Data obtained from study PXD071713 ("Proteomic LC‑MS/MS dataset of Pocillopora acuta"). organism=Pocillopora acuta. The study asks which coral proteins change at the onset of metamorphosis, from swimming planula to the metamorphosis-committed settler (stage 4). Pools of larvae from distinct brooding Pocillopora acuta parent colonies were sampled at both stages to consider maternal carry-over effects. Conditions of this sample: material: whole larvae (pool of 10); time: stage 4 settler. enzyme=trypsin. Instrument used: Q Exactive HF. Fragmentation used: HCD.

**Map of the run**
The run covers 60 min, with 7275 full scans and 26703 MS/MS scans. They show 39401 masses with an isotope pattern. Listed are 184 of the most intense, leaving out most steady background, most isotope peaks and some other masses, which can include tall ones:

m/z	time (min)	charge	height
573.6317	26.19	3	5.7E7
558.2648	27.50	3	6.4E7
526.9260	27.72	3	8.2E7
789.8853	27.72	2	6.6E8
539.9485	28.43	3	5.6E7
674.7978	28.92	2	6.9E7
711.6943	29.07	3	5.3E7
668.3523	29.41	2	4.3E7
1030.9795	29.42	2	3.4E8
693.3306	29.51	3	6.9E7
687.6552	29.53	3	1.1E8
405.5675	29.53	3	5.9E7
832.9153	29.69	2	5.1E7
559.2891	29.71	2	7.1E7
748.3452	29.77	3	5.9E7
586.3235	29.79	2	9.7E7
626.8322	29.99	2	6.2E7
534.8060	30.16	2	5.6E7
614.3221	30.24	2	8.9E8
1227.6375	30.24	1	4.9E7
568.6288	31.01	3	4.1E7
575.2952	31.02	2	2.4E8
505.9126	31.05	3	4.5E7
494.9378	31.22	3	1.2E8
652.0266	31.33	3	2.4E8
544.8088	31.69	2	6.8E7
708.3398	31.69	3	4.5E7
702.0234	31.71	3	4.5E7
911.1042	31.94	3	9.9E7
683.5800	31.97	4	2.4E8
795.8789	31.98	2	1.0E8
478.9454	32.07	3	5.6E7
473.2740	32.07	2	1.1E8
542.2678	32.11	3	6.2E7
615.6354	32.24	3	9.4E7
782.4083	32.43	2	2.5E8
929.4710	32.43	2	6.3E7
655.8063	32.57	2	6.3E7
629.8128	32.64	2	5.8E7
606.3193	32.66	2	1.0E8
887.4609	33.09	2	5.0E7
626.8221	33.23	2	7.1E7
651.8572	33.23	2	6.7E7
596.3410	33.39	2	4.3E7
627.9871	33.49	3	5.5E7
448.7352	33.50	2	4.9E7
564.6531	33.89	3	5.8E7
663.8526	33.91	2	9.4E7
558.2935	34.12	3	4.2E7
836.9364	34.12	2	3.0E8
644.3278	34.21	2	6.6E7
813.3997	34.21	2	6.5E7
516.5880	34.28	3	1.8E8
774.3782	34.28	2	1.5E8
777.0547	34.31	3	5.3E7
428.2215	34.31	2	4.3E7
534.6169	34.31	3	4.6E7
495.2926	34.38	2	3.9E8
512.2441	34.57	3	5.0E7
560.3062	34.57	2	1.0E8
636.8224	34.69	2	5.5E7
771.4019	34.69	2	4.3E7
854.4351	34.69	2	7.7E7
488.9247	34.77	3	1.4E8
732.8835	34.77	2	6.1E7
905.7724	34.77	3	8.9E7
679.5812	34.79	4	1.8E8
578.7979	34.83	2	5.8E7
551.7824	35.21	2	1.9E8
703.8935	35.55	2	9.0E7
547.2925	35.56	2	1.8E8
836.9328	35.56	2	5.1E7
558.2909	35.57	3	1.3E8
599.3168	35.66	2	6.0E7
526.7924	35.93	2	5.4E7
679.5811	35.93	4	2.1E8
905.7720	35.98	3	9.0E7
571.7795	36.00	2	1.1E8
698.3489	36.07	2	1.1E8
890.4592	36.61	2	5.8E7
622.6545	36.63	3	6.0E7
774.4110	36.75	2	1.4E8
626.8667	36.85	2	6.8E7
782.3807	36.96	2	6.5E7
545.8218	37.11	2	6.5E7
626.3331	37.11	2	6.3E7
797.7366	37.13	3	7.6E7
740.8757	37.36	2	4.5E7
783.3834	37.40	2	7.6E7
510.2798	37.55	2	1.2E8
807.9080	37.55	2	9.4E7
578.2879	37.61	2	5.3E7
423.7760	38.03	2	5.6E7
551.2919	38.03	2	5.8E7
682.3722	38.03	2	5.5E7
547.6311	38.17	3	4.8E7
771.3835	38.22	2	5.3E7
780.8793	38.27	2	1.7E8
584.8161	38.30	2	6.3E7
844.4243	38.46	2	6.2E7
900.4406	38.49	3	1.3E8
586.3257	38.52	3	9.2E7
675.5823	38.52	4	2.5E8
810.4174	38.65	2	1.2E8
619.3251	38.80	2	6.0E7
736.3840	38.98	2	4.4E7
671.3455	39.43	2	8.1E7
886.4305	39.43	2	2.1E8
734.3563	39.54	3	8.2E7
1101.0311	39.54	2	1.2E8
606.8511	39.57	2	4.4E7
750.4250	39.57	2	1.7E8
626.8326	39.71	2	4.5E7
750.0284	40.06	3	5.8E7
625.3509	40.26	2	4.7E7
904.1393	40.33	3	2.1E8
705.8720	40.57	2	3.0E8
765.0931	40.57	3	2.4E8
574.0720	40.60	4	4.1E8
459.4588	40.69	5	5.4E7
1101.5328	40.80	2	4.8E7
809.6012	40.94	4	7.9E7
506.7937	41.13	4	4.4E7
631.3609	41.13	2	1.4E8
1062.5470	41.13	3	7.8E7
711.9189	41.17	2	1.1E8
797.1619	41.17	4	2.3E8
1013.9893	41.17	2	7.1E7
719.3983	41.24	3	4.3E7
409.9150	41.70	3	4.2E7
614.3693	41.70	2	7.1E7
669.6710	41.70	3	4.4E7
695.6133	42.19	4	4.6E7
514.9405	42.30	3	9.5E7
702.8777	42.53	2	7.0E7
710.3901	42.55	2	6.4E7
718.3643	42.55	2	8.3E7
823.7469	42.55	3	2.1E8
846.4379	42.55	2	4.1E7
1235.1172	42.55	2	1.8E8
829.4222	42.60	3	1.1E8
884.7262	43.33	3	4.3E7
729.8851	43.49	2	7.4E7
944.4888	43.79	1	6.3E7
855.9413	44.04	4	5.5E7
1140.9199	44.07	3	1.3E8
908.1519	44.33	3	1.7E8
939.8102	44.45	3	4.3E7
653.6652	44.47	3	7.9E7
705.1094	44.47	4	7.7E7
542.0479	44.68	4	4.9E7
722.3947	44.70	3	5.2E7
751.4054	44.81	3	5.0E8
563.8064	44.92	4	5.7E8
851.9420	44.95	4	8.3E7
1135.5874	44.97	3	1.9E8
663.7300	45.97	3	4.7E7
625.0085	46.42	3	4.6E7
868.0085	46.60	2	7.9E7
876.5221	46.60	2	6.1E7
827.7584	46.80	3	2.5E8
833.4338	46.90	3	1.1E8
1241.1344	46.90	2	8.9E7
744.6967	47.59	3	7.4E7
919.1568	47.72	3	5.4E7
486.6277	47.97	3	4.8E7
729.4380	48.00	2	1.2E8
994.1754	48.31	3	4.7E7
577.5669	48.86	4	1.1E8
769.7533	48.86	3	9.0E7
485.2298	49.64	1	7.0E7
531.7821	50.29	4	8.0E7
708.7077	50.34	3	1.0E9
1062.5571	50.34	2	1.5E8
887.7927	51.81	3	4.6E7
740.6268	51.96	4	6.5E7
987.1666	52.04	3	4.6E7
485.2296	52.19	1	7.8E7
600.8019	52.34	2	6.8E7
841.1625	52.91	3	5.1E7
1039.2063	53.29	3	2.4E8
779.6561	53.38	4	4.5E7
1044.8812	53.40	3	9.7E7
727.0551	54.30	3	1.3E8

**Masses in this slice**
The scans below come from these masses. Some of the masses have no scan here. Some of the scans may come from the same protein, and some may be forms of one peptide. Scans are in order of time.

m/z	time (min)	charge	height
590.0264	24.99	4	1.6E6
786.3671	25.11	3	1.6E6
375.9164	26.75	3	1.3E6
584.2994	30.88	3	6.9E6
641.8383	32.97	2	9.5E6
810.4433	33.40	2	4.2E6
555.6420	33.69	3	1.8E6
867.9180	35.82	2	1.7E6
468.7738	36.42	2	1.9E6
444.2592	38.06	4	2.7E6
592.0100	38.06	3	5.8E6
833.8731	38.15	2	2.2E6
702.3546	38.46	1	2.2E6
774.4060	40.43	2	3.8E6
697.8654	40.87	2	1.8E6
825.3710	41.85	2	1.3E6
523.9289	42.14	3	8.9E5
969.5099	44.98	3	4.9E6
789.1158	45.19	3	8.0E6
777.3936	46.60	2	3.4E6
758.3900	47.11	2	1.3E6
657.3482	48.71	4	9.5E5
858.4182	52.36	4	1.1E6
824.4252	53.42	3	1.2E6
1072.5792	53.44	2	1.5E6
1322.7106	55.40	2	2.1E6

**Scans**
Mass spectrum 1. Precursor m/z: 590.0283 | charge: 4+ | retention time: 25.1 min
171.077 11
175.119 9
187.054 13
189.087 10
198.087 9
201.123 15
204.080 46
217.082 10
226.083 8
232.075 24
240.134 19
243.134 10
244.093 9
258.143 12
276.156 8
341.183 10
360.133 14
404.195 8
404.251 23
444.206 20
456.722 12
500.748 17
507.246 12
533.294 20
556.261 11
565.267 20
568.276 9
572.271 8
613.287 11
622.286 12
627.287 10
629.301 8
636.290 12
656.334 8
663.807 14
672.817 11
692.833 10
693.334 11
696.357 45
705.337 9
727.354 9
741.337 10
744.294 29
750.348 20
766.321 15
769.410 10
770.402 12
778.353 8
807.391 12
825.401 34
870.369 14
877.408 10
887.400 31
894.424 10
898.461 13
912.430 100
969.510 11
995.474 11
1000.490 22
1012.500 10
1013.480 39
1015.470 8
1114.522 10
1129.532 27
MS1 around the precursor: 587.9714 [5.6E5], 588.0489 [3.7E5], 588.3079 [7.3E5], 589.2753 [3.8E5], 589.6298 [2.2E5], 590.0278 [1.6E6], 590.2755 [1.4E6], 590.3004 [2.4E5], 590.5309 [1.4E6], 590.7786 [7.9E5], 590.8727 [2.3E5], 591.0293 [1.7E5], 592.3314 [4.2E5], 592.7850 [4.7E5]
Hits:
1) C(cam)AQLREELENTTSEYEKEK - confident
Matched peaks: 171.077 (TS-18 internal), 189.087 (TS internal), 204.080 (a(2)), 217.082 (SE internal), 226.083 (EN-18 internal), 232.075 (b(2)), 243.134 (EL internal), 244.093 (EN internal), 258.143 (y(2)-18), 276.156 (y(2)), 360.133 (b(3)), 404.195 (y(6)-18(2+)), 404.251 (y(3)), 444.206 (b(7)(2+)), 456.722 (y(7)(2+)), 500.748 (b(8)(2+)), 507.246 (y(8)(2+)), 533.294 (y(4)), 556.261 (b(9)-18(2+)), 565.267 (b(9)(2+)), 613.287 (b(10)-18(2+)), 622.286 (b(10)(2+)), 663.807 (b(11)-18(2+)), 672.817 (b(11)(2+)), 696.357 (y(5)), 741.337 (b(6)-17), 807.391 (y(6)-18), 825.401 (y(6)), 887.400 (b(7)), 894.424 (y(7)-18), 912.430 (y(7)), 995.474 (y(8)-18), 1000.490 (b(8)), 1013.480 (y(8)), 1114.522 (y(9)), 1129.532 (b(9))

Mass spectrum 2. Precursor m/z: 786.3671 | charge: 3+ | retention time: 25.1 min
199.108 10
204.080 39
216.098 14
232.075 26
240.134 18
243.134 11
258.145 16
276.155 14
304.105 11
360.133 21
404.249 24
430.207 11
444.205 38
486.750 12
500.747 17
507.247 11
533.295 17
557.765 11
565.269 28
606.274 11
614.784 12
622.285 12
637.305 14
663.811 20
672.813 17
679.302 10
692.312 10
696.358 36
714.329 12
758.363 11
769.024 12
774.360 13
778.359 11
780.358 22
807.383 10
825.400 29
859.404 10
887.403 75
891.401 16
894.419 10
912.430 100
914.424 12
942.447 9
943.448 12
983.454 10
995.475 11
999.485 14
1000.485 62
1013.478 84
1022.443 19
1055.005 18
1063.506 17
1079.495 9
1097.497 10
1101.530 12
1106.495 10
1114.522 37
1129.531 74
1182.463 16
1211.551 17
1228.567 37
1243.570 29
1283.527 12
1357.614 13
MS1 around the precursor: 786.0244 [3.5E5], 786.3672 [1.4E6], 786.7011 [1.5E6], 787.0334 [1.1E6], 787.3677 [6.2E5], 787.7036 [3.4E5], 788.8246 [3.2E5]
The same neutral mass as scan 1, in a different charge state and at about the same time. Recurring here: scan 1's y(3), y(4), y(5), y(6), y(7), y(8), y(8)(2+) and y(9).
Hits:
1) C(cam)AQLREELENTTSEYEKEK - confident
Matched peaks: 204.080 (a(2)), 216.098 (NT internal), 232.075 (b(2)), 243.134 (EL internal), 258.145 (y(2)-18), 276.155 (y(2)), 360.133 (b(3)), 404.249 (y(3)), 444.205 (b(7)(2+)), 500.747 (b(8)(2+)), 507.247 (y(8)(2+)), 533.295 (y(4)), 557.765 (y(9)(2+)), 565.269 (b(9)(2+)), 606.274 (y(10)-17(2+)), 614.784 (y(10)(2+)), 622.285 (b(10)(2+)), 663.811 (b(11)-18(2+)), 672.813 (b(11)(2+)), 679.302 (y(11)(2+)), 696.358 (y(5)), 714.329 (b(12)-18(2+)), 758.363 (b(6)), 780.358 (p-18(3+)), 807.383 (y(6)-18), 825.400 (y(6)), 859.404 (a(7)), 887.403 (b(7)), 894.419 (y(7)-18), 912.430 (y(7)), 983.454 (b(8)-17), 995.475 (y(8)-18), 999.485 (y(16)(2+)), 1000.485 (b(8)), 1013.478 (y(8)), 1055.005 (y(17)-17(2+)), 1063.506 (y(17)(2+)), 1097.497 (y(9)-17), 1101.530 (a(9)), 1114.522 (y(9)), 1129.531 (b(9)), 1211.551 (y(10)-17), 1228.567 (y(10)), 1243.570 (b(10)), 1357.614 (y(11))

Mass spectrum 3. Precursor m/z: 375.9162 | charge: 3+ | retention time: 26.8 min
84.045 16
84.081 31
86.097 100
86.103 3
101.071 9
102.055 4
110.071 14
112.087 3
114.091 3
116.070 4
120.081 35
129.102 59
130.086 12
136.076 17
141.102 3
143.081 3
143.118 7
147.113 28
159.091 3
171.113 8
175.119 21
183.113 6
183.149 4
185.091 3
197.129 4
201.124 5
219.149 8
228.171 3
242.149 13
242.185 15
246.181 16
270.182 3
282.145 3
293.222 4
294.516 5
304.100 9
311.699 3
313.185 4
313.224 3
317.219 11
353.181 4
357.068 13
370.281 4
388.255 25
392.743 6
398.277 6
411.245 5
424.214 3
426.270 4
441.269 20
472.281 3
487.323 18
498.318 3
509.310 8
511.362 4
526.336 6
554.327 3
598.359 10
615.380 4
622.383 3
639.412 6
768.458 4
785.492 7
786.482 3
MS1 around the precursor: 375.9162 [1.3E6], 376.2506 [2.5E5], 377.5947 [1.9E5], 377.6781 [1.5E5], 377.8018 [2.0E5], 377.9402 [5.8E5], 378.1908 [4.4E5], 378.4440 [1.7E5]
Hits:
1) LKVGLQVAAVK - confident
Matched peaks: 84.045 (immonium Q-17), 84.081 (immonium K-17), 86.097 (immonium L/I), 101.071 (immonium Q), 129.102 (y(1)-18), 130.086 (y(1)-17), 143.081 (AA internal), 143.118 (GL-28 internal), 147.113 (y(1)), 171.113 (GL internal), 228.171 (y(2)-18), 242.149 (LQ internal), 242.185 (b(2)), 246.181 (y(2)), 270.182 (VGL internal), 311.699 (b(6)-17(2+)), 317.219 (y(3)), 370.281 (a(4)), 388.255 (y(4)), 398.277 (b(4)), 487.323 (y(5)), 498.318 (y(10)-17(2+)), 511.362 (b(5)), 598.359 (y(6)-17), 615.380 (y(6)), 622.383 (b(6)-17), 639.412 (b(6)), 768.458 (y(8)-17), 785.492 (y(8))

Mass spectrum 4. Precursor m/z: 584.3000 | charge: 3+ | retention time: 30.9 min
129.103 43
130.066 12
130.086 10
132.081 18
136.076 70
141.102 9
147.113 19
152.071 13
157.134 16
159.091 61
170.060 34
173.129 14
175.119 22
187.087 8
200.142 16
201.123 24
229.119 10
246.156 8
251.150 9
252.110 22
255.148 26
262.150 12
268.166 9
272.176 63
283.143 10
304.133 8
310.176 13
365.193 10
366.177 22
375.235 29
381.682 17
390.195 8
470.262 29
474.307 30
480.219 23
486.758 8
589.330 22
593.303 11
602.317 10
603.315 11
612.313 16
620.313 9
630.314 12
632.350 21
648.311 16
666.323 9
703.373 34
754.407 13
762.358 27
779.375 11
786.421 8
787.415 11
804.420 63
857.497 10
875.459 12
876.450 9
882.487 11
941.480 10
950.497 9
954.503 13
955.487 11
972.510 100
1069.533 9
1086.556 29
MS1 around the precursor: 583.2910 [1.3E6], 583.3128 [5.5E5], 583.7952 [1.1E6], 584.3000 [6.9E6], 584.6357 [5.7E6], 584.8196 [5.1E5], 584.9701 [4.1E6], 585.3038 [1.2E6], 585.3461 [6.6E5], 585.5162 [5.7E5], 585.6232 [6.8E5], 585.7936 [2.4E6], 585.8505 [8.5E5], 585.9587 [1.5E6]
Hits:
1) WIDIHNPATNDVISR - confident
Matched peaks: 159.091 (immonium W), 173.129 (IS-28 internal), 175.119 (y(1)), 201.123 (IS internal), 229.119 (ID internal), 251.150 (IH internal), 252.110 (HN internal), 262.150 (y(2)), 272.176 (a(2)), 365.193 (IHN internal), 366.177 (DIH internal), 375.235 (y(3)), 381.682 (b(6)-17(2+)), 390.195 (b(6)(2+)), 474.307 (y(4)), 480.219 (DIHN internal), 486.758 (y(9)(2+)), 589.330 (y(5)), 612.313 (y(11)(2+)), 703.373 (y(6)), 762.358 (b(6)-17), 779.375 (b(6)), 804.420 (y(7)), 875.459 (y(8)), 954.503 (y(9)-18), 955.487 (y(9)-17), 972.510 (y(9)), 1069.533 (y(10)-17), 1086.556 (y(10))

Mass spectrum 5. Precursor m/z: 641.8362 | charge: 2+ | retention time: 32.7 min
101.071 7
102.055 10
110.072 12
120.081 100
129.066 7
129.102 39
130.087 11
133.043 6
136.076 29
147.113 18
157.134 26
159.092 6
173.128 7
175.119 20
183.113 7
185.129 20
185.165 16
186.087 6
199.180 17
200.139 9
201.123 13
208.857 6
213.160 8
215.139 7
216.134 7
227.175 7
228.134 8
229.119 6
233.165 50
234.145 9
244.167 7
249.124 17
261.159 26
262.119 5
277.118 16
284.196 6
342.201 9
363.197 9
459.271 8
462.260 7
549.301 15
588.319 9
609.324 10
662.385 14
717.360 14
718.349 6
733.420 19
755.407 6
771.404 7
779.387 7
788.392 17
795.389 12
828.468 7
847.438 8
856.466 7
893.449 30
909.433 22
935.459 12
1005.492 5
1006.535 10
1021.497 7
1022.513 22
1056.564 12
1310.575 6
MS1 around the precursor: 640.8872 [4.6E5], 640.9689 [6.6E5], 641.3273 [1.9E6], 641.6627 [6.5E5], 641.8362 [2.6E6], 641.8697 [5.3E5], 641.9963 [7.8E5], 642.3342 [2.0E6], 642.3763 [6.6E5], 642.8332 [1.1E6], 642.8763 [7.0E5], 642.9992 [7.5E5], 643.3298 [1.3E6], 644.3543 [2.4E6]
Hits:
1) LFINGEFVESK - confident
Matched peaks: 102.055 (immonium E), 120.081 (immonium F), 129.102 (y(1)-18), 130.087 (y(1)-17), 147.113 (y(1)), 216.134 (y(2)-18), 233.165 (a(2)), 234.145 (y(2)), 261.159 (b(2)), 462.260 (y(4)), 609.324 (y(5)), 795.389 (y(7)), 909.433 (y(8)), 1005.492 (y(9)-17), 1022.513 (y(9))

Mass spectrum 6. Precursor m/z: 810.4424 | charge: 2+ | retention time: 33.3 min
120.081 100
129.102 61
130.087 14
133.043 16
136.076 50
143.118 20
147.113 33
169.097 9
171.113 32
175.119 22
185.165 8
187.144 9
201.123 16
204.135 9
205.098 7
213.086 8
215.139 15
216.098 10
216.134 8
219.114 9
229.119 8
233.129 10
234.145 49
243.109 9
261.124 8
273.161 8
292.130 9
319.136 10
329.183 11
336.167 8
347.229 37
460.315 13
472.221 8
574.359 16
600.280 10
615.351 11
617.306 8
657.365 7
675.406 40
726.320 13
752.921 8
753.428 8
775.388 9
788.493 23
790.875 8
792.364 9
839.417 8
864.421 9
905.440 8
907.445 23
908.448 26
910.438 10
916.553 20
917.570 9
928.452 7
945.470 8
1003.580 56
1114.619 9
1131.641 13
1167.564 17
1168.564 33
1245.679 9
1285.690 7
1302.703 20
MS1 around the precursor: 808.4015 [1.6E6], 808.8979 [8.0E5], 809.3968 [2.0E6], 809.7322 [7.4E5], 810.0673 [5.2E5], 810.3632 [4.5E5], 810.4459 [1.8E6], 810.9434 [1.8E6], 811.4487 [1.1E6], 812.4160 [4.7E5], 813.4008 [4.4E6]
Hits:
1) VAFGNQSQITNIISK - confident
Matched peaks: 120.081 (immonium F), 129.102 (y(1)-18), 130.087 (y(1)-17), 143.118 (a(2)), 147.113 (y(1)), 171.113 (b(2)), 187.144 (IT-28 internal), 201.123 (IS internal), 205.098 (FG internal), 215.139 (IT internal), 216.098 (QS internal), 216.134 (y(2)-18), 219.114 (AF internal), 234.145 (y(2)), 243.109 (NQ internal), 329.183 (SQI internal), 347.229 (y(3)), 460.315 (y(4)), 472.221 (b(5)-17), 574.359 (y(5)), 600.280 (b(6)-17), 617.306 (b(6)), 675.406 (y(6)), 788.493 (y(7)), 916.553 (y(8)), 928.452 (b(9)-17), 1003.580 (y(9)), 1114.619 (y(10)-17), 1131.641 (y(10)), 1245.679 (y(11)), 1285.690 (y(12)-17), 1302.703 (y(12))

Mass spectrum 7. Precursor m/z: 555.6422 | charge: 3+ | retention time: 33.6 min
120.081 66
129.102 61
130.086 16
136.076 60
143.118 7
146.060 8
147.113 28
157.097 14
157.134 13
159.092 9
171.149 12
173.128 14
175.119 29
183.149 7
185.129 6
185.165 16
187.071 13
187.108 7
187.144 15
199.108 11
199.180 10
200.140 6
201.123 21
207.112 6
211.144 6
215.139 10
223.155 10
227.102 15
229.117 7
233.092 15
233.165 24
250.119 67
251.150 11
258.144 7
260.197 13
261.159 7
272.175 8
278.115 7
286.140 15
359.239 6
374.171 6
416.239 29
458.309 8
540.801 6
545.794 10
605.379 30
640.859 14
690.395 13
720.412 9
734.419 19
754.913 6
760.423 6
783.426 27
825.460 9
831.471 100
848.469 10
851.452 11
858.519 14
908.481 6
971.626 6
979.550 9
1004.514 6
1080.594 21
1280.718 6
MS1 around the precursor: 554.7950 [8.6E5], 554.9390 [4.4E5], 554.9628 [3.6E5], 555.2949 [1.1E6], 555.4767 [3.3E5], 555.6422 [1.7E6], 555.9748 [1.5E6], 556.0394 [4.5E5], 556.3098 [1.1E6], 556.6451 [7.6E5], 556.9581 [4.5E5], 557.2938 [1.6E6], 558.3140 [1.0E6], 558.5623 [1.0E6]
Hits:
1) VGEVSITKDDTLFLK - confident
Matched peaks: 120.081 (immonium F), 129.102 (a(2)), 130.086 (y(1)-17), 147.113 (y(1)), 157.097 (b(2)), 258.144 (a(3)), 260.197 (y(2)), 286.140 (b(3)), 540.801 (y(9)(2+)), 640.859 (y(11)(2+)), 690.395 (y(12)(2+)), 754.913 (y(13)(2+)), 783.426 (y(14)(2+)), 851.452 (y(7)), 979.550 (y(8)), 1080.594 (y(9)), 1280.718 (y(11))

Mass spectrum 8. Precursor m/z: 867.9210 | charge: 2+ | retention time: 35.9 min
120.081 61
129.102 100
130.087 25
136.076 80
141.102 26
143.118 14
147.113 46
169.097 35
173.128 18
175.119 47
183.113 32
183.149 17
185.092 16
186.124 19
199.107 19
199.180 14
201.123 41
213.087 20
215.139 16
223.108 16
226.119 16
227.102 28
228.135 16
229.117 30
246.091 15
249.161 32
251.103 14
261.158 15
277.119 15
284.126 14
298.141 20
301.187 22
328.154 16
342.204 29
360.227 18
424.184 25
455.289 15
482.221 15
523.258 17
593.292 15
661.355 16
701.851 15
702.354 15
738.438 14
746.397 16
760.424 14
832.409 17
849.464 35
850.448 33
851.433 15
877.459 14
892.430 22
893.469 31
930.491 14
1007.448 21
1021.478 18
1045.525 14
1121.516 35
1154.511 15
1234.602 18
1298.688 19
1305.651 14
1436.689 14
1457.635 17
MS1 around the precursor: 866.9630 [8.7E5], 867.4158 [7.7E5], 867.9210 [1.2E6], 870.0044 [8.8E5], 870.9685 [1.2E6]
Hits:
1) APETTIDEMESAVAAAK selected as M+1 - confident
Matched peaks: 129.102 (y(1)-18), 130.087 (y(1)-17), 141.102 (a(2)), 147.113 (y(1)), 169.097 (b(2)), 201.123 (y(2)-17), 298.141 (b(3)), 360.227 (y(4)), 482.221 (b(5)-18), 746.397 (y(8)), 877.459 (y(9)), 1121.516 (y(11)), 1234.602 (y(12)), 1436.689 (y(14))

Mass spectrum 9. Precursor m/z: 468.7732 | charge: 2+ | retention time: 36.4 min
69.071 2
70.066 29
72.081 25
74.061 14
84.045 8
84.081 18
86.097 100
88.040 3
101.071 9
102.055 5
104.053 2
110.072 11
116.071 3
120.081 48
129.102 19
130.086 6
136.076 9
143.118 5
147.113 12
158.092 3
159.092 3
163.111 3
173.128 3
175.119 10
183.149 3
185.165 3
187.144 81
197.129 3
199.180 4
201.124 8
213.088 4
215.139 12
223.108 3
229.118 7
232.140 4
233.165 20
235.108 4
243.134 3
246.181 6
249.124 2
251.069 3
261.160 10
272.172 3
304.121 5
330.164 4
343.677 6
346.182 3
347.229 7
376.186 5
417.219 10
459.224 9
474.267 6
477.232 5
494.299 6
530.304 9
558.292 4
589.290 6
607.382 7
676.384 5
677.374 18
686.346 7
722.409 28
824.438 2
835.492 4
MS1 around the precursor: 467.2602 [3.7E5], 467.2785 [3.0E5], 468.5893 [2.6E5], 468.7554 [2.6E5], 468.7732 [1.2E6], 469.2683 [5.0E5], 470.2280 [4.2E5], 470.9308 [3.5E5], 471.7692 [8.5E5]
Hits:
1) TLDLFTVK - confident
Matched peaks: 72.081 (immonium V), 74.061 (a(1)), 84.081 (immonium K-17), 86.097 (immonium L/I), 88.040 (immonium D), 120.081 (immonium F), 129.102 (y(1)-18), 130.086 (y(1)-17), 147.113 (y(1)), 173.128 (TV-28 internal), 187.144 (a(2)), 197.129 (b(2)-18), 201.124 (TV internal), 215.139 (b(2)), 229.118 (LD internal), 233.165 (LF-28 internal), 246.181 (y(2)), 249.124 (FT internal), 261.160 (LF internal), 330.164 (b(3)), 347.229 (y(3)), 376.186 (DLF internal), 477.232 (DLFT internal), 494.299 (y(4)), 607.382 (y(5)), 722.409 (y(6)), 835.492 (y(7))

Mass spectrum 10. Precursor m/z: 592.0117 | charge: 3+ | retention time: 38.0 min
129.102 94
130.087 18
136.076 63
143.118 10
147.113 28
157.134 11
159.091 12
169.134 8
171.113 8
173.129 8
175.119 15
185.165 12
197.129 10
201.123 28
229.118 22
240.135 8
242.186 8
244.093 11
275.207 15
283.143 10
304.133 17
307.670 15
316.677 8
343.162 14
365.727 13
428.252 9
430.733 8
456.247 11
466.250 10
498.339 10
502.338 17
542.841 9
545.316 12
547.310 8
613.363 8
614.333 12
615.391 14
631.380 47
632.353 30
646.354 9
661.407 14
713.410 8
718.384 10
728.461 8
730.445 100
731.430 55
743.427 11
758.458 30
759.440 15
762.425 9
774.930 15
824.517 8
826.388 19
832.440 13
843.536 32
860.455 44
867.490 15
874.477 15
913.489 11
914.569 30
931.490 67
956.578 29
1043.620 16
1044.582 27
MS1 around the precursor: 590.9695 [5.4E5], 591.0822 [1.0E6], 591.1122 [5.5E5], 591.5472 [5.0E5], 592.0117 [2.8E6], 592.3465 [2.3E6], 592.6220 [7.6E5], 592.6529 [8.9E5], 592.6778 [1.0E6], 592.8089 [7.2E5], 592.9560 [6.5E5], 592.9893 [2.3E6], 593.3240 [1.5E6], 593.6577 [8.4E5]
Hits:
1) KGVM(ox)LSVEAIVENLKK - confident
Matched peaks: 129.102 (y(1)-18), 130.087 (y(1)-17), 147.113 (y(1)), 173.129 (LS-28 internal), 201.123 (LS internal), 229.118 (VE internal), 242.186 (LK internal), 244.093 (EN internal), 275.207 (y(2)), 304.133 (GVM(ox) internal), 307.670 (b(6)-18(2+)), 316.677 (b(6)(2+)), 343.162 (VEN internal), 365.727 (y(6)(2+)), 430.733 (b(8)(2+)), 456.247 (IVEN internal), 466.250 (b(9)(2+)), 502.338 (y(4)), 545.316 (b(5)), 613.363 (y(5)-18), 614.333 (b(6)-18), 631.380 (y(5)), 632.353 (b(6)), 713.410 (b(7)-18), 730.445 (y(6)), 843.536 (y(7)), 860.455 (b(8)), 913.489 (b(9)-18), 914.569 (y(8)), 931.490 (b(9)), 1043.620 (y(9)), 1044.582 (b(10))

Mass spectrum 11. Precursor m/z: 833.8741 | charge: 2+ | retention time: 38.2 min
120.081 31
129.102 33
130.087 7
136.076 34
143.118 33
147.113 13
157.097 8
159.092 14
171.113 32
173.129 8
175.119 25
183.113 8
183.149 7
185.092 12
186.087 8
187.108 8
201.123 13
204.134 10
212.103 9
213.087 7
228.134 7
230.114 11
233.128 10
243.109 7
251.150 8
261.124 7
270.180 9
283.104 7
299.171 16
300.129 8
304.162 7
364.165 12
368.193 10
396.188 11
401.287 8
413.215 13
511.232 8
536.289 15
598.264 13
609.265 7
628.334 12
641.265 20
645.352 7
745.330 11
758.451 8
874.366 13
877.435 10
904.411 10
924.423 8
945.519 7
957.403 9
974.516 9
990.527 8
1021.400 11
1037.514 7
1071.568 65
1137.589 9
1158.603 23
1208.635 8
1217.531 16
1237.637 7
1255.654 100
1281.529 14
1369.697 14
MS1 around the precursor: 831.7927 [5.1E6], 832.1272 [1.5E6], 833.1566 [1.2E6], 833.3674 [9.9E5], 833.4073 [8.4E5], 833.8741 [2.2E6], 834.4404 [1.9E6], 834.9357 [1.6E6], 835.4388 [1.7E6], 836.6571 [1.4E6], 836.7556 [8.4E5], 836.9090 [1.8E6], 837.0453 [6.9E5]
Hits:
1) GLVDPYM(ox)EFSFC(cam)GK selected as M+1 - confident
Matched peaks: 120.081 (immonium F), 129.102 (y(1)-18), 130.087 (y(1)-17), 136.076 (immonium Y), 143.118 (a(2)), 147.113 (y(1)), 171.113 (b(2)), 187.108 (y(2)-17), 204.134 (y(2)), 270.180 (b(3)), 364.165 (y(3)), 511.232 (y(4)), 598.264 (y(5)), 609.265 (y(10)-64(2+)), 641.265 (y(10)(2+)), 745.330 (y(6)), 874.366 (y(7)), 1021.400 (y(8)), 1217.531 (y(10)-64), 1281.529 (y(10))

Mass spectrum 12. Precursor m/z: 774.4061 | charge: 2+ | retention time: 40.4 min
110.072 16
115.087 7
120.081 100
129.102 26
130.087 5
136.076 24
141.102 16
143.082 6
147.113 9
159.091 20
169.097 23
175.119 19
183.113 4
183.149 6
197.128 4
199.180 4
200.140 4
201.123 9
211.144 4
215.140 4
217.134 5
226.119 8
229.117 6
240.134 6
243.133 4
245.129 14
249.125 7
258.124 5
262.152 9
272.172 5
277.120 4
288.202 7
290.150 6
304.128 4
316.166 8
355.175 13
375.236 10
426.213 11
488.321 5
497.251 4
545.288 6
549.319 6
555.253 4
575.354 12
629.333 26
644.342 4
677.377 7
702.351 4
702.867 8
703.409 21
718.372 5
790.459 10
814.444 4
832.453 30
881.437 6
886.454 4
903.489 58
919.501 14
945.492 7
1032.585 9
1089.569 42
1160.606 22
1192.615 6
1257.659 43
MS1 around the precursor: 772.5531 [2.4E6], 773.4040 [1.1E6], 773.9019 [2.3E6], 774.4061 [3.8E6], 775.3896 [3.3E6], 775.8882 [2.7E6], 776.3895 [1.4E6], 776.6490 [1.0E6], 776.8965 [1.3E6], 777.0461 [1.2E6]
Hits:
1) AAFPAWAEQSILSR selected as M+1 - confident
Matched peaks: 115.087 (a(2)), 120.081 (immonium F), 141.102 (PA-28 internal), 143.082 (b(2)), 159.091 (immonium W), 169.097 (PA internal), 175.119 (y(1)), 183.113 (SI-18 internal), 201.123 (SI internal), 217.134 (FP-28 internal), 245.129 (FP internal), 258.124 (AW internal), 262.152 (y(2)), 290.150 (b(3)), 316.166 (AFP internal), 355.175 (PAW internal), 375.236 (y(3)), 426.213 (PAWA internal), 488.321 (y(4)), 545.288 (y(9)(2+)), 555.253 (PAWAE internal), 575.354 (y(5)), 629.333 (y(11)(2+)), 702.867 (y(12)(2+)), 703.409 (y(6)), 814.444 (y(7)-18), 832.453 (y(7)), 903.489 (y(8)), 1089.569 (y(9)), 1160.606 (y(10)), 1257.659 (y(11))

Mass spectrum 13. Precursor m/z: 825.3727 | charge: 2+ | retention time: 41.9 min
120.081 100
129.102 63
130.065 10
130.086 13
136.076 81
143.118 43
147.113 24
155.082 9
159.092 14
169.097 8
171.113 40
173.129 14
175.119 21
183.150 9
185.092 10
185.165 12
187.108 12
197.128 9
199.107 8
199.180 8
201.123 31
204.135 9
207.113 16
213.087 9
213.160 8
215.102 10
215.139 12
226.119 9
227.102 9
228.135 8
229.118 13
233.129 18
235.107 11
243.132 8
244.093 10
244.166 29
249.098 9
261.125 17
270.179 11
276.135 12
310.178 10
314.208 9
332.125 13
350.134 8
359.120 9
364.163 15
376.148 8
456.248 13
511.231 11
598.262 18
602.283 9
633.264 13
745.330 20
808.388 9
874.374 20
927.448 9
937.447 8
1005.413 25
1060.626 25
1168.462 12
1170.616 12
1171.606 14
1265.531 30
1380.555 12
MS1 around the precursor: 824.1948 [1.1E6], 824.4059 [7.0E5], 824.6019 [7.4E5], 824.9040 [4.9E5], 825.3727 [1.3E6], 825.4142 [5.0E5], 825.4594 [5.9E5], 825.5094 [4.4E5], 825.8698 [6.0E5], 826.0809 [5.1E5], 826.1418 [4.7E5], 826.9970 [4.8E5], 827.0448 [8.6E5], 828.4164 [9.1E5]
Hits:
1) GLVDPYMEFSFC(cam)GK - confident
Matched peaks: 120.081 (immonium F), 129.102 (y(1)-18), 130.086 (y(1)-17), 136.076 (immonium Y), 143.118 (a(2)), 147.113 (y(1)), 171.113 (b(2)), 185.092 (DP-28 internal), 185.165 (LV-28 internal), 187.108 (y(2)-17), 204.135 (y(2)), 207.113 (FS-28 internal), 213.087 (DP internal), 213.160 (LV internal), 215.102 (VD internal), 233.129 (PY-28 internal), 235.107 (FS internal), 261.125 (PY internal), 270.179 (b(3)), 364.163 (y(3)), 376.148 (DPY internal), 511.231 (y(4)), 598.262 (y(5)), 633.264 (y(10)(2+)), 745.330 (y(6)), 874.374 (y(7)), 1005.413 (y(8)), 1168.462 (y(9)), 1265.531 (y(10)), 1380.555 (y(11))

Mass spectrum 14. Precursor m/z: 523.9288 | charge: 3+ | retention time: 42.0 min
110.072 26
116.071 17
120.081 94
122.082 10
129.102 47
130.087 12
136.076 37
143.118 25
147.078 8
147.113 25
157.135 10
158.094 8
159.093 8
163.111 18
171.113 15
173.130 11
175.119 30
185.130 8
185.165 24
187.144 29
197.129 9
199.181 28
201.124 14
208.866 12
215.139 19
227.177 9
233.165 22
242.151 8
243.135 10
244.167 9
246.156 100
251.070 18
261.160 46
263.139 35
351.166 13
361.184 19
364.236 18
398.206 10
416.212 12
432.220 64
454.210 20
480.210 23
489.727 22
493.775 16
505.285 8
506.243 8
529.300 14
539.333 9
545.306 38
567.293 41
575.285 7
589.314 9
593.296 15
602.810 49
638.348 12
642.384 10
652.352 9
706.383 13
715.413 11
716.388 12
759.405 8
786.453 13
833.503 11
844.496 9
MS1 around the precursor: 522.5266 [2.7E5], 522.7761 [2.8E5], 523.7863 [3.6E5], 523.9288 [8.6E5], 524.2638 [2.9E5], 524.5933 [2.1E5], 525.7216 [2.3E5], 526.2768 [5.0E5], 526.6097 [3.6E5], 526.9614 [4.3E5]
Hits:
1) TLYDELELIEGM(ox)K - confident
Matched peaks: 129.102 (y(1)-18), 130.087 (y(1)-17), 136.076 (immonium Y), 147.113 (y(1)), 187.144 (a(2)), 197.129 (b(2)-18), 215.139 (b(2)), 351.166 (y(3)), 416.212 (y(4)-64), 480.210 (y(4)), 529.300 (y(5)-64), 575.285 (y(5)-18), 593.296 (y(5)), 642.384 (y(6)-64), 706.383 (y(6))

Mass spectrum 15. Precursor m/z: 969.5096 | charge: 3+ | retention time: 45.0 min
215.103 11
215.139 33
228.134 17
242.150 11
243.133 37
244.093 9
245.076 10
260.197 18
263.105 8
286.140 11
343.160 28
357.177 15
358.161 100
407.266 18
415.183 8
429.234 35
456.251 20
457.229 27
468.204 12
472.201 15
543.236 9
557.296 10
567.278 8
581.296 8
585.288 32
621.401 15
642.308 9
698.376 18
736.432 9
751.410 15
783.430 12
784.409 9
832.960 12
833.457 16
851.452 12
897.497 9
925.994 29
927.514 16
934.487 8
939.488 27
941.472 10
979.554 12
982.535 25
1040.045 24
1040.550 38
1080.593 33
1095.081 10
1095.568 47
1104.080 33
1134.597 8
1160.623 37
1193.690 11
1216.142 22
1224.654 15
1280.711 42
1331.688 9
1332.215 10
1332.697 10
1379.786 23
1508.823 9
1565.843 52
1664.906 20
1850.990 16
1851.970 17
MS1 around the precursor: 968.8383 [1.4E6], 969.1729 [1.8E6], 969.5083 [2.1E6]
Hits:
1) LEDVQIQDLGEVGEVSITKDDTLFLK selected as M+2 - confident
Matched peaks: 215.103 (DV internal), 215.139 (a(2)), 228.134 (VQ internal), 242.150 (QI internal), 243.133 (b(2)), 244.093 (QD internal), 245.076 (ED internal), 260.197 (y(2)), 286.140 (DLG internal), 343.160 (DVQ internal), 357.177 (IQD internal), 358.161 (b(3)), 407.266 (y(3)), 415.183 (DLGE internal), 429.234 (a(4)), 457.229 (b(4)), 472.201 (EDVQ internal), 557.296 (a(5)), 567.278 (b(5)-18), 585.288 (b(5)), 621.401 (y(5)), 698.376 (b(6)), 736.432 (y(6)), 783.430 (y(14)(2+)), 832.960 (y(15)(2+)), 833.457 (y(15)(2+) M+1), 851.452 (y(7)), 897.497 (y(16)(2+)), 925.994 (y(17)(2+)), 941.472 (b(8)), 979.554 (y(8)), 982.535 (y(18)(2+)), 1040.045 (y(19)(2+)), 1040.550 (y(19)(2+) M+1), 1080.593 (y(9)), 1095.081 (y(20)-18(2+)), 1095.568 (y(20)-17(2+)), 1104.080 (y(20)(2+)), 1160.623 (y(21)(2+)), 1193.690 (y(10)), 1216.142 (y(22)-17(2+)), 1224.654 (y(22)(2+)), 1280.711 (y(11)), 1331.688 (y(24)(2+)), 1379.786 (y(12)), 1508.823 (y(13)), 1565.843 (y(14)), 1664.906 (y(15)), 1850.990 (y(17))

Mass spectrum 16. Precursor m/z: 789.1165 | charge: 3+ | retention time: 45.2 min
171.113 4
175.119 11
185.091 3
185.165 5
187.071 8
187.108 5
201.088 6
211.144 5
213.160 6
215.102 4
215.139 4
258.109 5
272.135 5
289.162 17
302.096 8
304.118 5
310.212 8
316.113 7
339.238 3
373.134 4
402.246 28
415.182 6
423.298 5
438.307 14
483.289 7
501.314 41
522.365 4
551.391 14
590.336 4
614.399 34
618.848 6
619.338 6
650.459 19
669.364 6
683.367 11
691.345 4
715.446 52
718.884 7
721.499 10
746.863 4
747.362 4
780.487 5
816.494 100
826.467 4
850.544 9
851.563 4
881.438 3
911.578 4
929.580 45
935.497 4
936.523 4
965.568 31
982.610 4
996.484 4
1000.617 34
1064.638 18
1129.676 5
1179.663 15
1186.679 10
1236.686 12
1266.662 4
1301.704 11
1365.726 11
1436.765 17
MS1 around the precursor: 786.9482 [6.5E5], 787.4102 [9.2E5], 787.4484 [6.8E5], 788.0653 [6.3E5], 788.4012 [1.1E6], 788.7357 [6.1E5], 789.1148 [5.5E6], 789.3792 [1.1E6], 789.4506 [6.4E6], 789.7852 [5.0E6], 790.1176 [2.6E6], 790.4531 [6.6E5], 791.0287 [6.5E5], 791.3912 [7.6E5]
Hits:
1) KPLVIVAEDVDGEALTTLVLNR - confident
Matched peaks: 171.113 (VA internal), 175.119 (y(1)), 185.165 (LV-28 internal), 187.071 (GE internal), 187.108 (DV-28 internal), 201.088 (AE internal), 211.144 (b(4)-17(2+)), 213.160 (LV internal), 215.102 (DV internal), 215.139 (LT internal), 258.109 (GEA internal), 272.135 (y(2)-17), 289.162 (y(2)), 302.096 (DGE internal), 310.212 (PLV internal), 316.113 (AED internal), 339.238 (b(3)), 373.134 (DGEA internal), 402.246 (y(3)), 415.182 (VAED internal), 423.298 (PLVI internal), 438.307 (b(4)), 483.289 (b(9)(2+)), 501.314 (y(4)), 522.365 (PLVIV internal), 551.391 (b(5)), 590.336 (b(11)(2+)), 614.399 (y(5)), 618.848 (b(12)(2+)), 650.459 (b(6)), 683.367 (b(13)(2+)), 715.446 (y(6)), 718.884 (b(14)(2+)), 721.499 (b(7)), 816.494 (y(7)), 850.544 (b(8)), 929.580 (y(8)), 965.568 (b(9)), 982.610 (y(9)-18), 1000.617 (y(9)), 1064.638 (b(10)), 1179.663 (b(11)), 1186.679 (y(11)), 1236.686 (b(12)), 1301.704 (y(12)), 1365.726 (b(13)), 1436.765 (b(14))

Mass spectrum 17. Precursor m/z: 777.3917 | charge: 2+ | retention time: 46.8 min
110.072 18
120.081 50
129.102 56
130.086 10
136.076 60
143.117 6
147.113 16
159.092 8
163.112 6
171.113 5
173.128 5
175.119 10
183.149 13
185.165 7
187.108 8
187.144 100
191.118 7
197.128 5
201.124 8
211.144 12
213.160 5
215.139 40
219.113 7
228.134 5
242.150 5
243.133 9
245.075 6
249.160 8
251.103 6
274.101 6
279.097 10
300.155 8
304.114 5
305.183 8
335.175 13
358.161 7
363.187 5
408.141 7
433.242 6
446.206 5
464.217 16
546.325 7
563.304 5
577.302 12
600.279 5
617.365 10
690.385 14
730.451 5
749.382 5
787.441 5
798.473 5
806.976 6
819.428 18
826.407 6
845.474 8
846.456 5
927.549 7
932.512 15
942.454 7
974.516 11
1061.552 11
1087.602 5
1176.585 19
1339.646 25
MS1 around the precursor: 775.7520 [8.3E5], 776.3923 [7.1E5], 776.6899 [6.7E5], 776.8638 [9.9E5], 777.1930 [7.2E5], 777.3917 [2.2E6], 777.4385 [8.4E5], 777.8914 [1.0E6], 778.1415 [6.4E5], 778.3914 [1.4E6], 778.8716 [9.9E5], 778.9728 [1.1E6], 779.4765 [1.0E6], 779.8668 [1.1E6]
Compared with scan 14, the neutral mass is about 16.00 Da lighter. The peaks in common include that scan's b(2) and y(1). Shifted by that mass: that scan's y(3) to 335.175, y(4) to 464.217, y(5) to 577.302, y(6) to 690.385.
Hits:
1) TLYDELELIEGMK - confident
Matched peaks: 129.102 (y(1)-18), 130.086 (y(1)-17), 136.076 (immonium Y), 147.113 (y(1)), 187.144 (a(2)), 197.128 (b(2)-18), 215.139 (b(2)), 243.133 (EL internal), 245.075 (DE internal), 251.103 (YD-28 internal), 279.097 (YD internal), 300.155 (IEG internal), 335.175 (y(3)), 358.161 (DEL internal), 408.141 (YDE internal), 446.206 (y(4)-18), 464.217 (y(4)), 577.302 (y(5)), 690.385 (y(6)), 819.428 (y(7)), 932.512 (y(8)), 1061.552 (y(9)), 1176.585 (y(10)), 1339.646 (y(11))

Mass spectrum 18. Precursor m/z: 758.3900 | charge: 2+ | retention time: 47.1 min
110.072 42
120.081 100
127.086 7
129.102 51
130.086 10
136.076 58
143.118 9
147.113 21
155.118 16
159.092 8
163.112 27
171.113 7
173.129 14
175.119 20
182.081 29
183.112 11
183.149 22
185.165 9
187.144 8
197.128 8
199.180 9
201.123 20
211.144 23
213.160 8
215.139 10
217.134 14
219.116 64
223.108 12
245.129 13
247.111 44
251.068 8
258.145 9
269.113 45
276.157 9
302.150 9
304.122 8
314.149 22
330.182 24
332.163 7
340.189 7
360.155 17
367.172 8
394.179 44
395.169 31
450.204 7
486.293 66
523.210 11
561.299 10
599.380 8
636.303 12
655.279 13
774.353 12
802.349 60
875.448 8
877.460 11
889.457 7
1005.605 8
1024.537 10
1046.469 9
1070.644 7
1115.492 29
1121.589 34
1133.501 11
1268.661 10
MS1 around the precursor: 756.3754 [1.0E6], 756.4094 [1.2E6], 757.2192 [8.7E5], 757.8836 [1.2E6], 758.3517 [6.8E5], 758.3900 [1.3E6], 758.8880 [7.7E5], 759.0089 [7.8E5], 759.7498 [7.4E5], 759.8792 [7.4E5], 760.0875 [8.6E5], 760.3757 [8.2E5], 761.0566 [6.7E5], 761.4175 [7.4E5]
Hits:
1) M(ox)VFPFDYLPIEK selected as M+1 - confident
Matched peaks: 120.081 (immonium F), 129.102 (y(1)-18), 130.086 (y(1)-17), 136.076 (immonium Y), 147.113 (y(1)), 183.112 (b(2)-64), 219.116 (a(2)), 247.111 (b(2)), 258.145 (y(2)-18), 276.157 (y(2)), 330.182 (b(3)-64), 340.189 (PIE internal), 360.155 (PFD internal), 394.179 (b(3)), 486.293 (y(4)), 561.299 (y(9)(2+)), 599.380 (y(5)), 636.303 (PFDYL internal), 877.460 (y(7)), 1024.537 (y(8)), 1121.589 (y(9)), 1268.661 (y(10))

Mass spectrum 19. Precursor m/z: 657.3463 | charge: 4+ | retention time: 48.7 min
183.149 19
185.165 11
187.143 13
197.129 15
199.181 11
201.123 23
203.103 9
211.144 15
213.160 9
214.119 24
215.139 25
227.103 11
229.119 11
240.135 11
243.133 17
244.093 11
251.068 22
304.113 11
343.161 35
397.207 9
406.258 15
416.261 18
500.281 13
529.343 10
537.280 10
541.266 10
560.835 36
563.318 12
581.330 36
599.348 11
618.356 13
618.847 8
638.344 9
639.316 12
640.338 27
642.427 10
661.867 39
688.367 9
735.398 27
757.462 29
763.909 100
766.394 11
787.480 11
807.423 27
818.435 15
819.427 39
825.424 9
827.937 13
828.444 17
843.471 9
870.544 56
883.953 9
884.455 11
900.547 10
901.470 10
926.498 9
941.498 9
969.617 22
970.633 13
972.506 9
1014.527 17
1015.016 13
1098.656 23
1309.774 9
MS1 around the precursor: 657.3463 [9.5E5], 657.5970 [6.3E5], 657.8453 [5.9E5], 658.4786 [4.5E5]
Hits:
1) ELEKVPEFQGFSDFLATFPLRR - confident
Matched peaks: 183.149 (PL-28 internal), 197.129 (VP internal), 211.144 (PL internal), 215.139 (a(2)), 227.103 (PE internal), 243.133 (b(2)), 500.281 (b(4)), 560.835 (y(9)(2+)), 581.330 (b(5)-18), 599.348 (b(5)), 618.356 (y(10)(2+)), 661.867 (y(11)(2+)), 735.398 (y(12)(2+)), 763.909 (y(13)(2+)), 807.423 (b(7)-18), 819.427 (y(14)-17(2+)), 825.424 (b(7)), 827.937 (y(14)(2+)), 828.444 (y(14)(2+) M+1), 843.471 (y(7)-17), 883.953 (b(15)(2+)), 884.455 (b(15)(2+) M+1), 901.470 (y(15)(2+)), 972.506 (b(8)), 1014.527 (y(17)(2+))

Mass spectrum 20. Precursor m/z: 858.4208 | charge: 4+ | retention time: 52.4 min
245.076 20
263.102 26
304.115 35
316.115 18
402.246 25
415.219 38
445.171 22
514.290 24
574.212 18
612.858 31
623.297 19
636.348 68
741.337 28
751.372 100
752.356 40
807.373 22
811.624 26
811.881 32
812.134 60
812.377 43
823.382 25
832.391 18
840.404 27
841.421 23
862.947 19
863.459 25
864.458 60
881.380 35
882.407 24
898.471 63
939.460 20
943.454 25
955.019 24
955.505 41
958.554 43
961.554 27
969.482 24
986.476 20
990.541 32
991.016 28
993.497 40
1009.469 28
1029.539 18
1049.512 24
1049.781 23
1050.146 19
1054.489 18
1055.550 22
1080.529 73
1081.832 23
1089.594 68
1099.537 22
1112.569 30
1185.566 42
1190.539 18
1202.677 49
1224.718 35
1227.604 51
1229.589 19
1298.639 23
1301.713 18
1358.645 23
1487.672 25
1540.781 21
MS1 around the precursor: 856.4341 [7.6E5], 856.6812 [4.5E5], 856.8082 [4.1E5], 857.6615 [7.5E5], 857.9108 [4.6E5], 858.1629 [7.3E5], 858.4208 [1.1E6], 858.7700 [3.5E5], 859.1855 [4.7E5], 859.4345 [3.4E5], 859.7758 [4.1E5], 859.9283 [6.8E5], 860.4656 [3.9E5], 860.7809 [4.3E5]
Hits:
1) LAPPLEGEEEKEEVDFKEMFSELDSFVQR selected as M+3 - probable
Matched peaks: 316.115 (EGE internal), 402.246 (y(3)), 636.348 (y(5)), 751.372 (y(6)), 812.377 (b(21)(3+)), 864.458 (y(7)), 993.497 (y(8)), 1009.469 (b(26)(3+)), 1080.529 (y(9)), 1081.832 (y(27)(3+)), 1227.604 (y(10)), 1358.645 (y(11)), 1487.672 (y(12))

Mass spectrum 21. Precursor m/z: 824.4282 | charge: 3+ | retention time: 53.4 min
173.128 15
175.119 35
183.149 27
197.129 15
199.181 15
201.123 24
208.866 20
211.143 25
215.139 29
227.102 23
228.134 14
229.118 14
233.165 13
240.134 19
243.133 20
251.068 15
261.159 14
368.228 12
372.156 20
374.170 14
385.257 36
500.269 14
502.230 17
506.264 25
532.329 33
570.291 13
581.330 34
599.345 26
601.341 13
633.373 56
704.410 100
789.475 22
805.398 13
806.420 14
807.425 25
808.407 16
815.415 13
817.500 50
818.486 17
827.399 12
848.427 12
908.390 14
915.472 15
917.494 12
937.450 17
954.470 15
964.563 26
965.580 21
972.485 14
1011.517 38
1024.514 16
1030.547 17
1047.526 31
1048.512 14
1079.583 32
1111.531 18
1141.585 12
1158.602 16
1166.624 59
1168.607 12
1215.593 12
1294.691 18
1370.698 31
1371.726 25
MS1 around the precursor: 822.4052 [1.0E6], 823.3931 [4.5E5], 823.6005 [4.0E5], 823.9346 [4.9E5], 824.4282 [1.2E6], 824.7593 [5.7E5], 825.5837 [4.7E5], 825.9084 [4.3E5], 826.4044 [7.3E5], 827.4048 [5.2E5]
Hits:
1) ELEKVPEFQGFSDFLATFPLR selected as M+1 - confident
Matched peaks: 175.119 (y(1)), 183.149 (PL-28 internal), 197.129 (VP internal), 211.143 (PL internal), 215.139 (a(2)), 227.102 (PE internal), 233.165 (FL-28 internal), 243.133 (b(2)), 261.159 (FL internal), 368.228 (y(3)-17), 374.170 (PEF internal), 385.257 (y(3)), 500.269 (b(4)), 502.230 (PEFQ internal), 532.329 (y(4)), 570.291 (b(10)-18(2+)), 581.330 (b(5)-18), 599.345 (b(5)), 633.373 (y(5)), 704.410 (y(6)), 807.425 (b(7)-18), 808.407 (b(7)-17), 817.500 (y(7)), 827.399 (b(14)(2+)), 964.563 (y(8)), 972.485 (b(8)), 1079.583 (y(9)), 1166.624 (y(10)), 1370.698 (y(12))

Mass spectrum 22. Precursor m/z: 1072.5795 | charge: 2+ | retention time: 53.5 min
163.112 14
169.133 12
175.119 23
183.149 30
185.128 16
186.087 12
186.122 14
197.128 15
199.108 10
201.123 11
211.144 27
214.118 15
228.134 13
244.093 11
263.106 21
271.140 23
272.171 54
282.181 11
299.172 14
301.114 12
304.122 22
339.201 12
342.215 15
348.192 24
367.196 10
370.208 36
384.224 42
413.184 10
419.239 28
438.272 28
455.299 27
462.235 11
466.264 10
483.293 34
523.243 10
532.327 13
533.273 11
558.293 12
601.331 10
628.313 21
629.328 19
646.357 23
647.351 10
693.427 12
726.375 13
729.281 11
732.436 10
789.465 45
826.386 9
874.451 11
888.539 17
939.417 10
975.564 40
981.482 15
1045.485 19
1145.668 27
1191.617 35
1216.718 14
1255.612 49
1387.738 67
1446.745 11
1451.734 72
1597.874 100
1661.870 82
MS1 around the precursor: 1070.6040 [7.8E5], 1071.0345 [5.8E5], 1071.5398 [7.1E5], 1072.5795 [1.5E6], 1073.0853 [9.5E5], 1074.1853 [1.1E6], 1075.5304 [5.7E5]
Hits:
1) IGVNVPIPVPLPM(ox)FSFTGSR - probable
Matched peaks: 175.119 (y(1)), 271.140 (GVN internal), 367.196 (b(4)-17), 370.208 (GVNV internal), 384.224 (b(4)), 455.299 (a(5)), 466.264 (b(5)-17), 483.293 (b(5)), 628.313 (y(11)(2+)), 693.427 (b(7)), 726.375 (y(13)(2+)), 981.482 (y(9)-64), 1045.485 (y(9)), 1191.617 (y(11)-64), 1255.612 (y(11)), 1387.738 (y(13)-64), 1451.734 (y(13)), 1597.874 (y(15)-64), 1661.870 (y(15))

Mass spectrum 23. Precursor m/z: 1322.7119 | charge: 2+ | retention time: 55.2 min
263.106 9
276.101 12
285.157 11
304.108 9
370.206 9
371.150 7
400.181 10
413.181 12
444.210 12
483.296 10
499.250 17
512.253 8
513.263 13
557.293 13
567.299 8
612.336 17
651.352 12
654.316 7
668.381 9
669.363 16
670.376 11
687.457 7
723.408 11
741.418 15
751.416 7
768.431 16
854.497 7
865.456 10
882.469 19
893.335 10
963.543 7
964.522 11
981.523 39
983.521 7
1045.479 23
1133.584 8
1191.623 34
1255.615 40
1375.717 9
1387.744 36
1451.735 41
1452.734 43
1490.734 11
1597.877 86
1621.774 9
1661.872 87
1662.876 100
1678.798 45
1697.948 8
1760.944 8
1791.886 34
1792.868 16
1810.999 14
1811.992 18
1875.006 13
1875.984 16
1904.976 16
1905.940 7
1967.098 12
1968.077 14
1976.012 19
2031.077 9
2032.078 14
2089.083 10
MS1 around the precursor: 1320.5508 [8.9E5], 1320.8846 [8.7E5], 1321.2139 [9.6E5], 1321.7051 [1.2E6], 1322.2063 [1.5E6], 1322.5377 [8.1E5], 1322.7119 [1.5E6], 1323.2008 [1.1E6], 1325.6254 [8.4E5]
Hits:
1) VDVGQIGVNVPIPVPLPM(ox)FSFTGSR selected as M+2 - probable
Matched peaks: 285.157 (VGQ internal), 370.206 (GVNV internal), 400.181 (DVGQ internal), 499.250 (b(5)), 612.336 (b(6)), 651.352 (b(7)-18), 654.316 (y(6)), 669.363 (b(7)), 768.431 (b(8)), 882.469 (b(9)), 1045.479 (y(9)), 1191.623 (y(11)-64), 1255.615 (y(11)), 1387.744 (y(13)-64), 1451.735 (y(13)), 1452.734 (y(13) M+1), 1597.877 (y(15)-64), 1661.872 (y(15)), 1662.876 (y(15) M+1), 1760.944 (y(16)), 2031.077 (y(19)), 2032.078 (y(19) M+1)

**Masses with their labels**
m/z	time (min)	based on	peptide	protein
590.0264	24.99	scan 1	C(cam)AQLREELENTTSEYEKEK	Heat shock protein 60 (A0A3M6UV95)
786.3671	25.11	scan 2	C(cam)AQLREELENTTSEYEKEK	Heat shock protein 60 (A0A3M6UV95)
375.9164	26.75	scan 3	LKVGLQVAAVK	Heat shock protein 60 (A0A3M6UV95)
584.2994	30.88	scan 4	WIDIHNPATNDVISR	methylmalonate-semialdehyde dehydrogenase (CoA acylating) (A0A3M6UJS4)
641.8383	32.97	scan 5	LFINGEFVESK	methylmalonate-semialdehyde dehydrogenase (CoA acylating) (A0A3M6UJS4)
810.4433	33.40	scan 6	VAFGNQSQITNIISK	C2 domain-containing protein (A0A3M6UWR1)
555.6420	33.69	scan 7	VGEVSITKDDTLFLK	Heat shock protein 60 (A0A3M6UV95)
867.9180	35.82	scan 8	APETTIDEMESAVAAAK selected as M+1	methylmalonate-semialdehyde dehydrogenase (CoA acylating) (A0A3M6UJS4)
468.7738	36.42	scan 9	TLDLFTVK	C2 domain-containing protein (A0A3M6UWR1)
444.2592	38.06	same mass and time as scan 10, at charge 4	KGVM(ox)LSVEAIVENLKK	Heat shock protein 60 (A0A3M6UV95)
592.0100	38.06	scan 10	KGVM(ox)LSVEAIVENLKK	Heat shock protein 60 (A0A3M6UV95)
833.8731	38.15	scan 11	GLVDPYM(ox)EFSFC(cam)GK selected as M+1	C2 domain-containing protein (A0A3M6UWR1)
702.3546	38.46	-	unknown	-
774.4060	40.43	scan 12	AAFPAWAEQSILSR selected as M+1	methylmalonate-semialdehyde dehydrogenase (CoA acylating) (A0A3M6UJS4)
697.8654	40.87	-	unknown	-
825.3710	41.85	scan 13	GLVDPYMEFSFC(cam)GK	C2 domain-containing protein (A0A3M6UWR1)
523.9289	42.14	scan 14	TLYDELELIEGM(ox)K	Heat shock protein 60 (A0A3M6UV95)
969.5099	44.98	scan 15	LEDVQIQDLGEVGEVSITKDDTLFLK selected as M+2	Heat shock protein 60 (A0A3M6UV95)
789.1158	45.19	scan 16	KPLVIVAEDVDGEALTTLVLNR	Heat shock protein 60 (A0A3M6UV95)
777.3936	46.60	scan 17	TLYDELELIEGMK	Heat shock protein 60 (A0A3M6UV95)
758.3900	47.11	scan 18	M(ox)VFPFDYLPIEK selected as M+1	C2 domain-containing protein (A0A3M6UWR1)
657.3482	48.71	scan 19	ELEKVPEFQGFSDFLATFPLRR	C2 domain-containing protein (A0A3M6UWR1)
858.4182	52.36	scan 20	LAPPLEGEEEKEEVDFKEMFSELDSFVQR selected as M+3	C2 domain-containing protein (A0A3M6UWR1)
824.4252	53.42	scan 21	ELEKVPEFQGFSDFLATFPLR selected as M+1	C2 domain-containing protein (A0A3M6UWR1)
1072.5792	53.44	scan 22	IGVNVPIPVPLPM(ox)FSFTGSR	methylmalonate-semialdehyde dehydrogenase (CoA acylating) (A0A3M6UJS4)
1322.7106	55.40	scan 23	VDVGQIGVNVPIPVPLPM(ox)FSFTGSR selected as M+2	methylmalonate-semialdehyde dehydrogenase (CoA acylating) (A0A3M6UJS4)

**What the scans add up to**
- Scans 1, 2, 3, 7, 10, 14, 15, 16 and 17: 7 peptides of Heat shock protein 60 (pdam_00005769, A0A3M6UV95, Pocillopora damicornis). These scans cover residues 152-167, 216-228, 279-311, 344-369 and 381-399 of its 591 residues.
- Scans 4, 5, 8, 12, 22 and 23: 6 peptides of methylmalonate-semialdehyde dehydrogenase (CoA acylating) (pdam_00018620, A0A3M6UJS4, Pocillopora damicornis). These scans cover residues 37-47, 51-96 and 459-483 of its 529 residues.
- Scans 6, 9, 11, 13, 18, 19, 20 and 21: 7 peptides of C2 domain-containing protein (pdam_00006781, A0A3M6UWR1, Pocillopora damicornis). These scans cover residues 397-410, 730-758, 1152-1166, 1510-1531, 1881-1892 and 1965-1972 of its 2159 residues.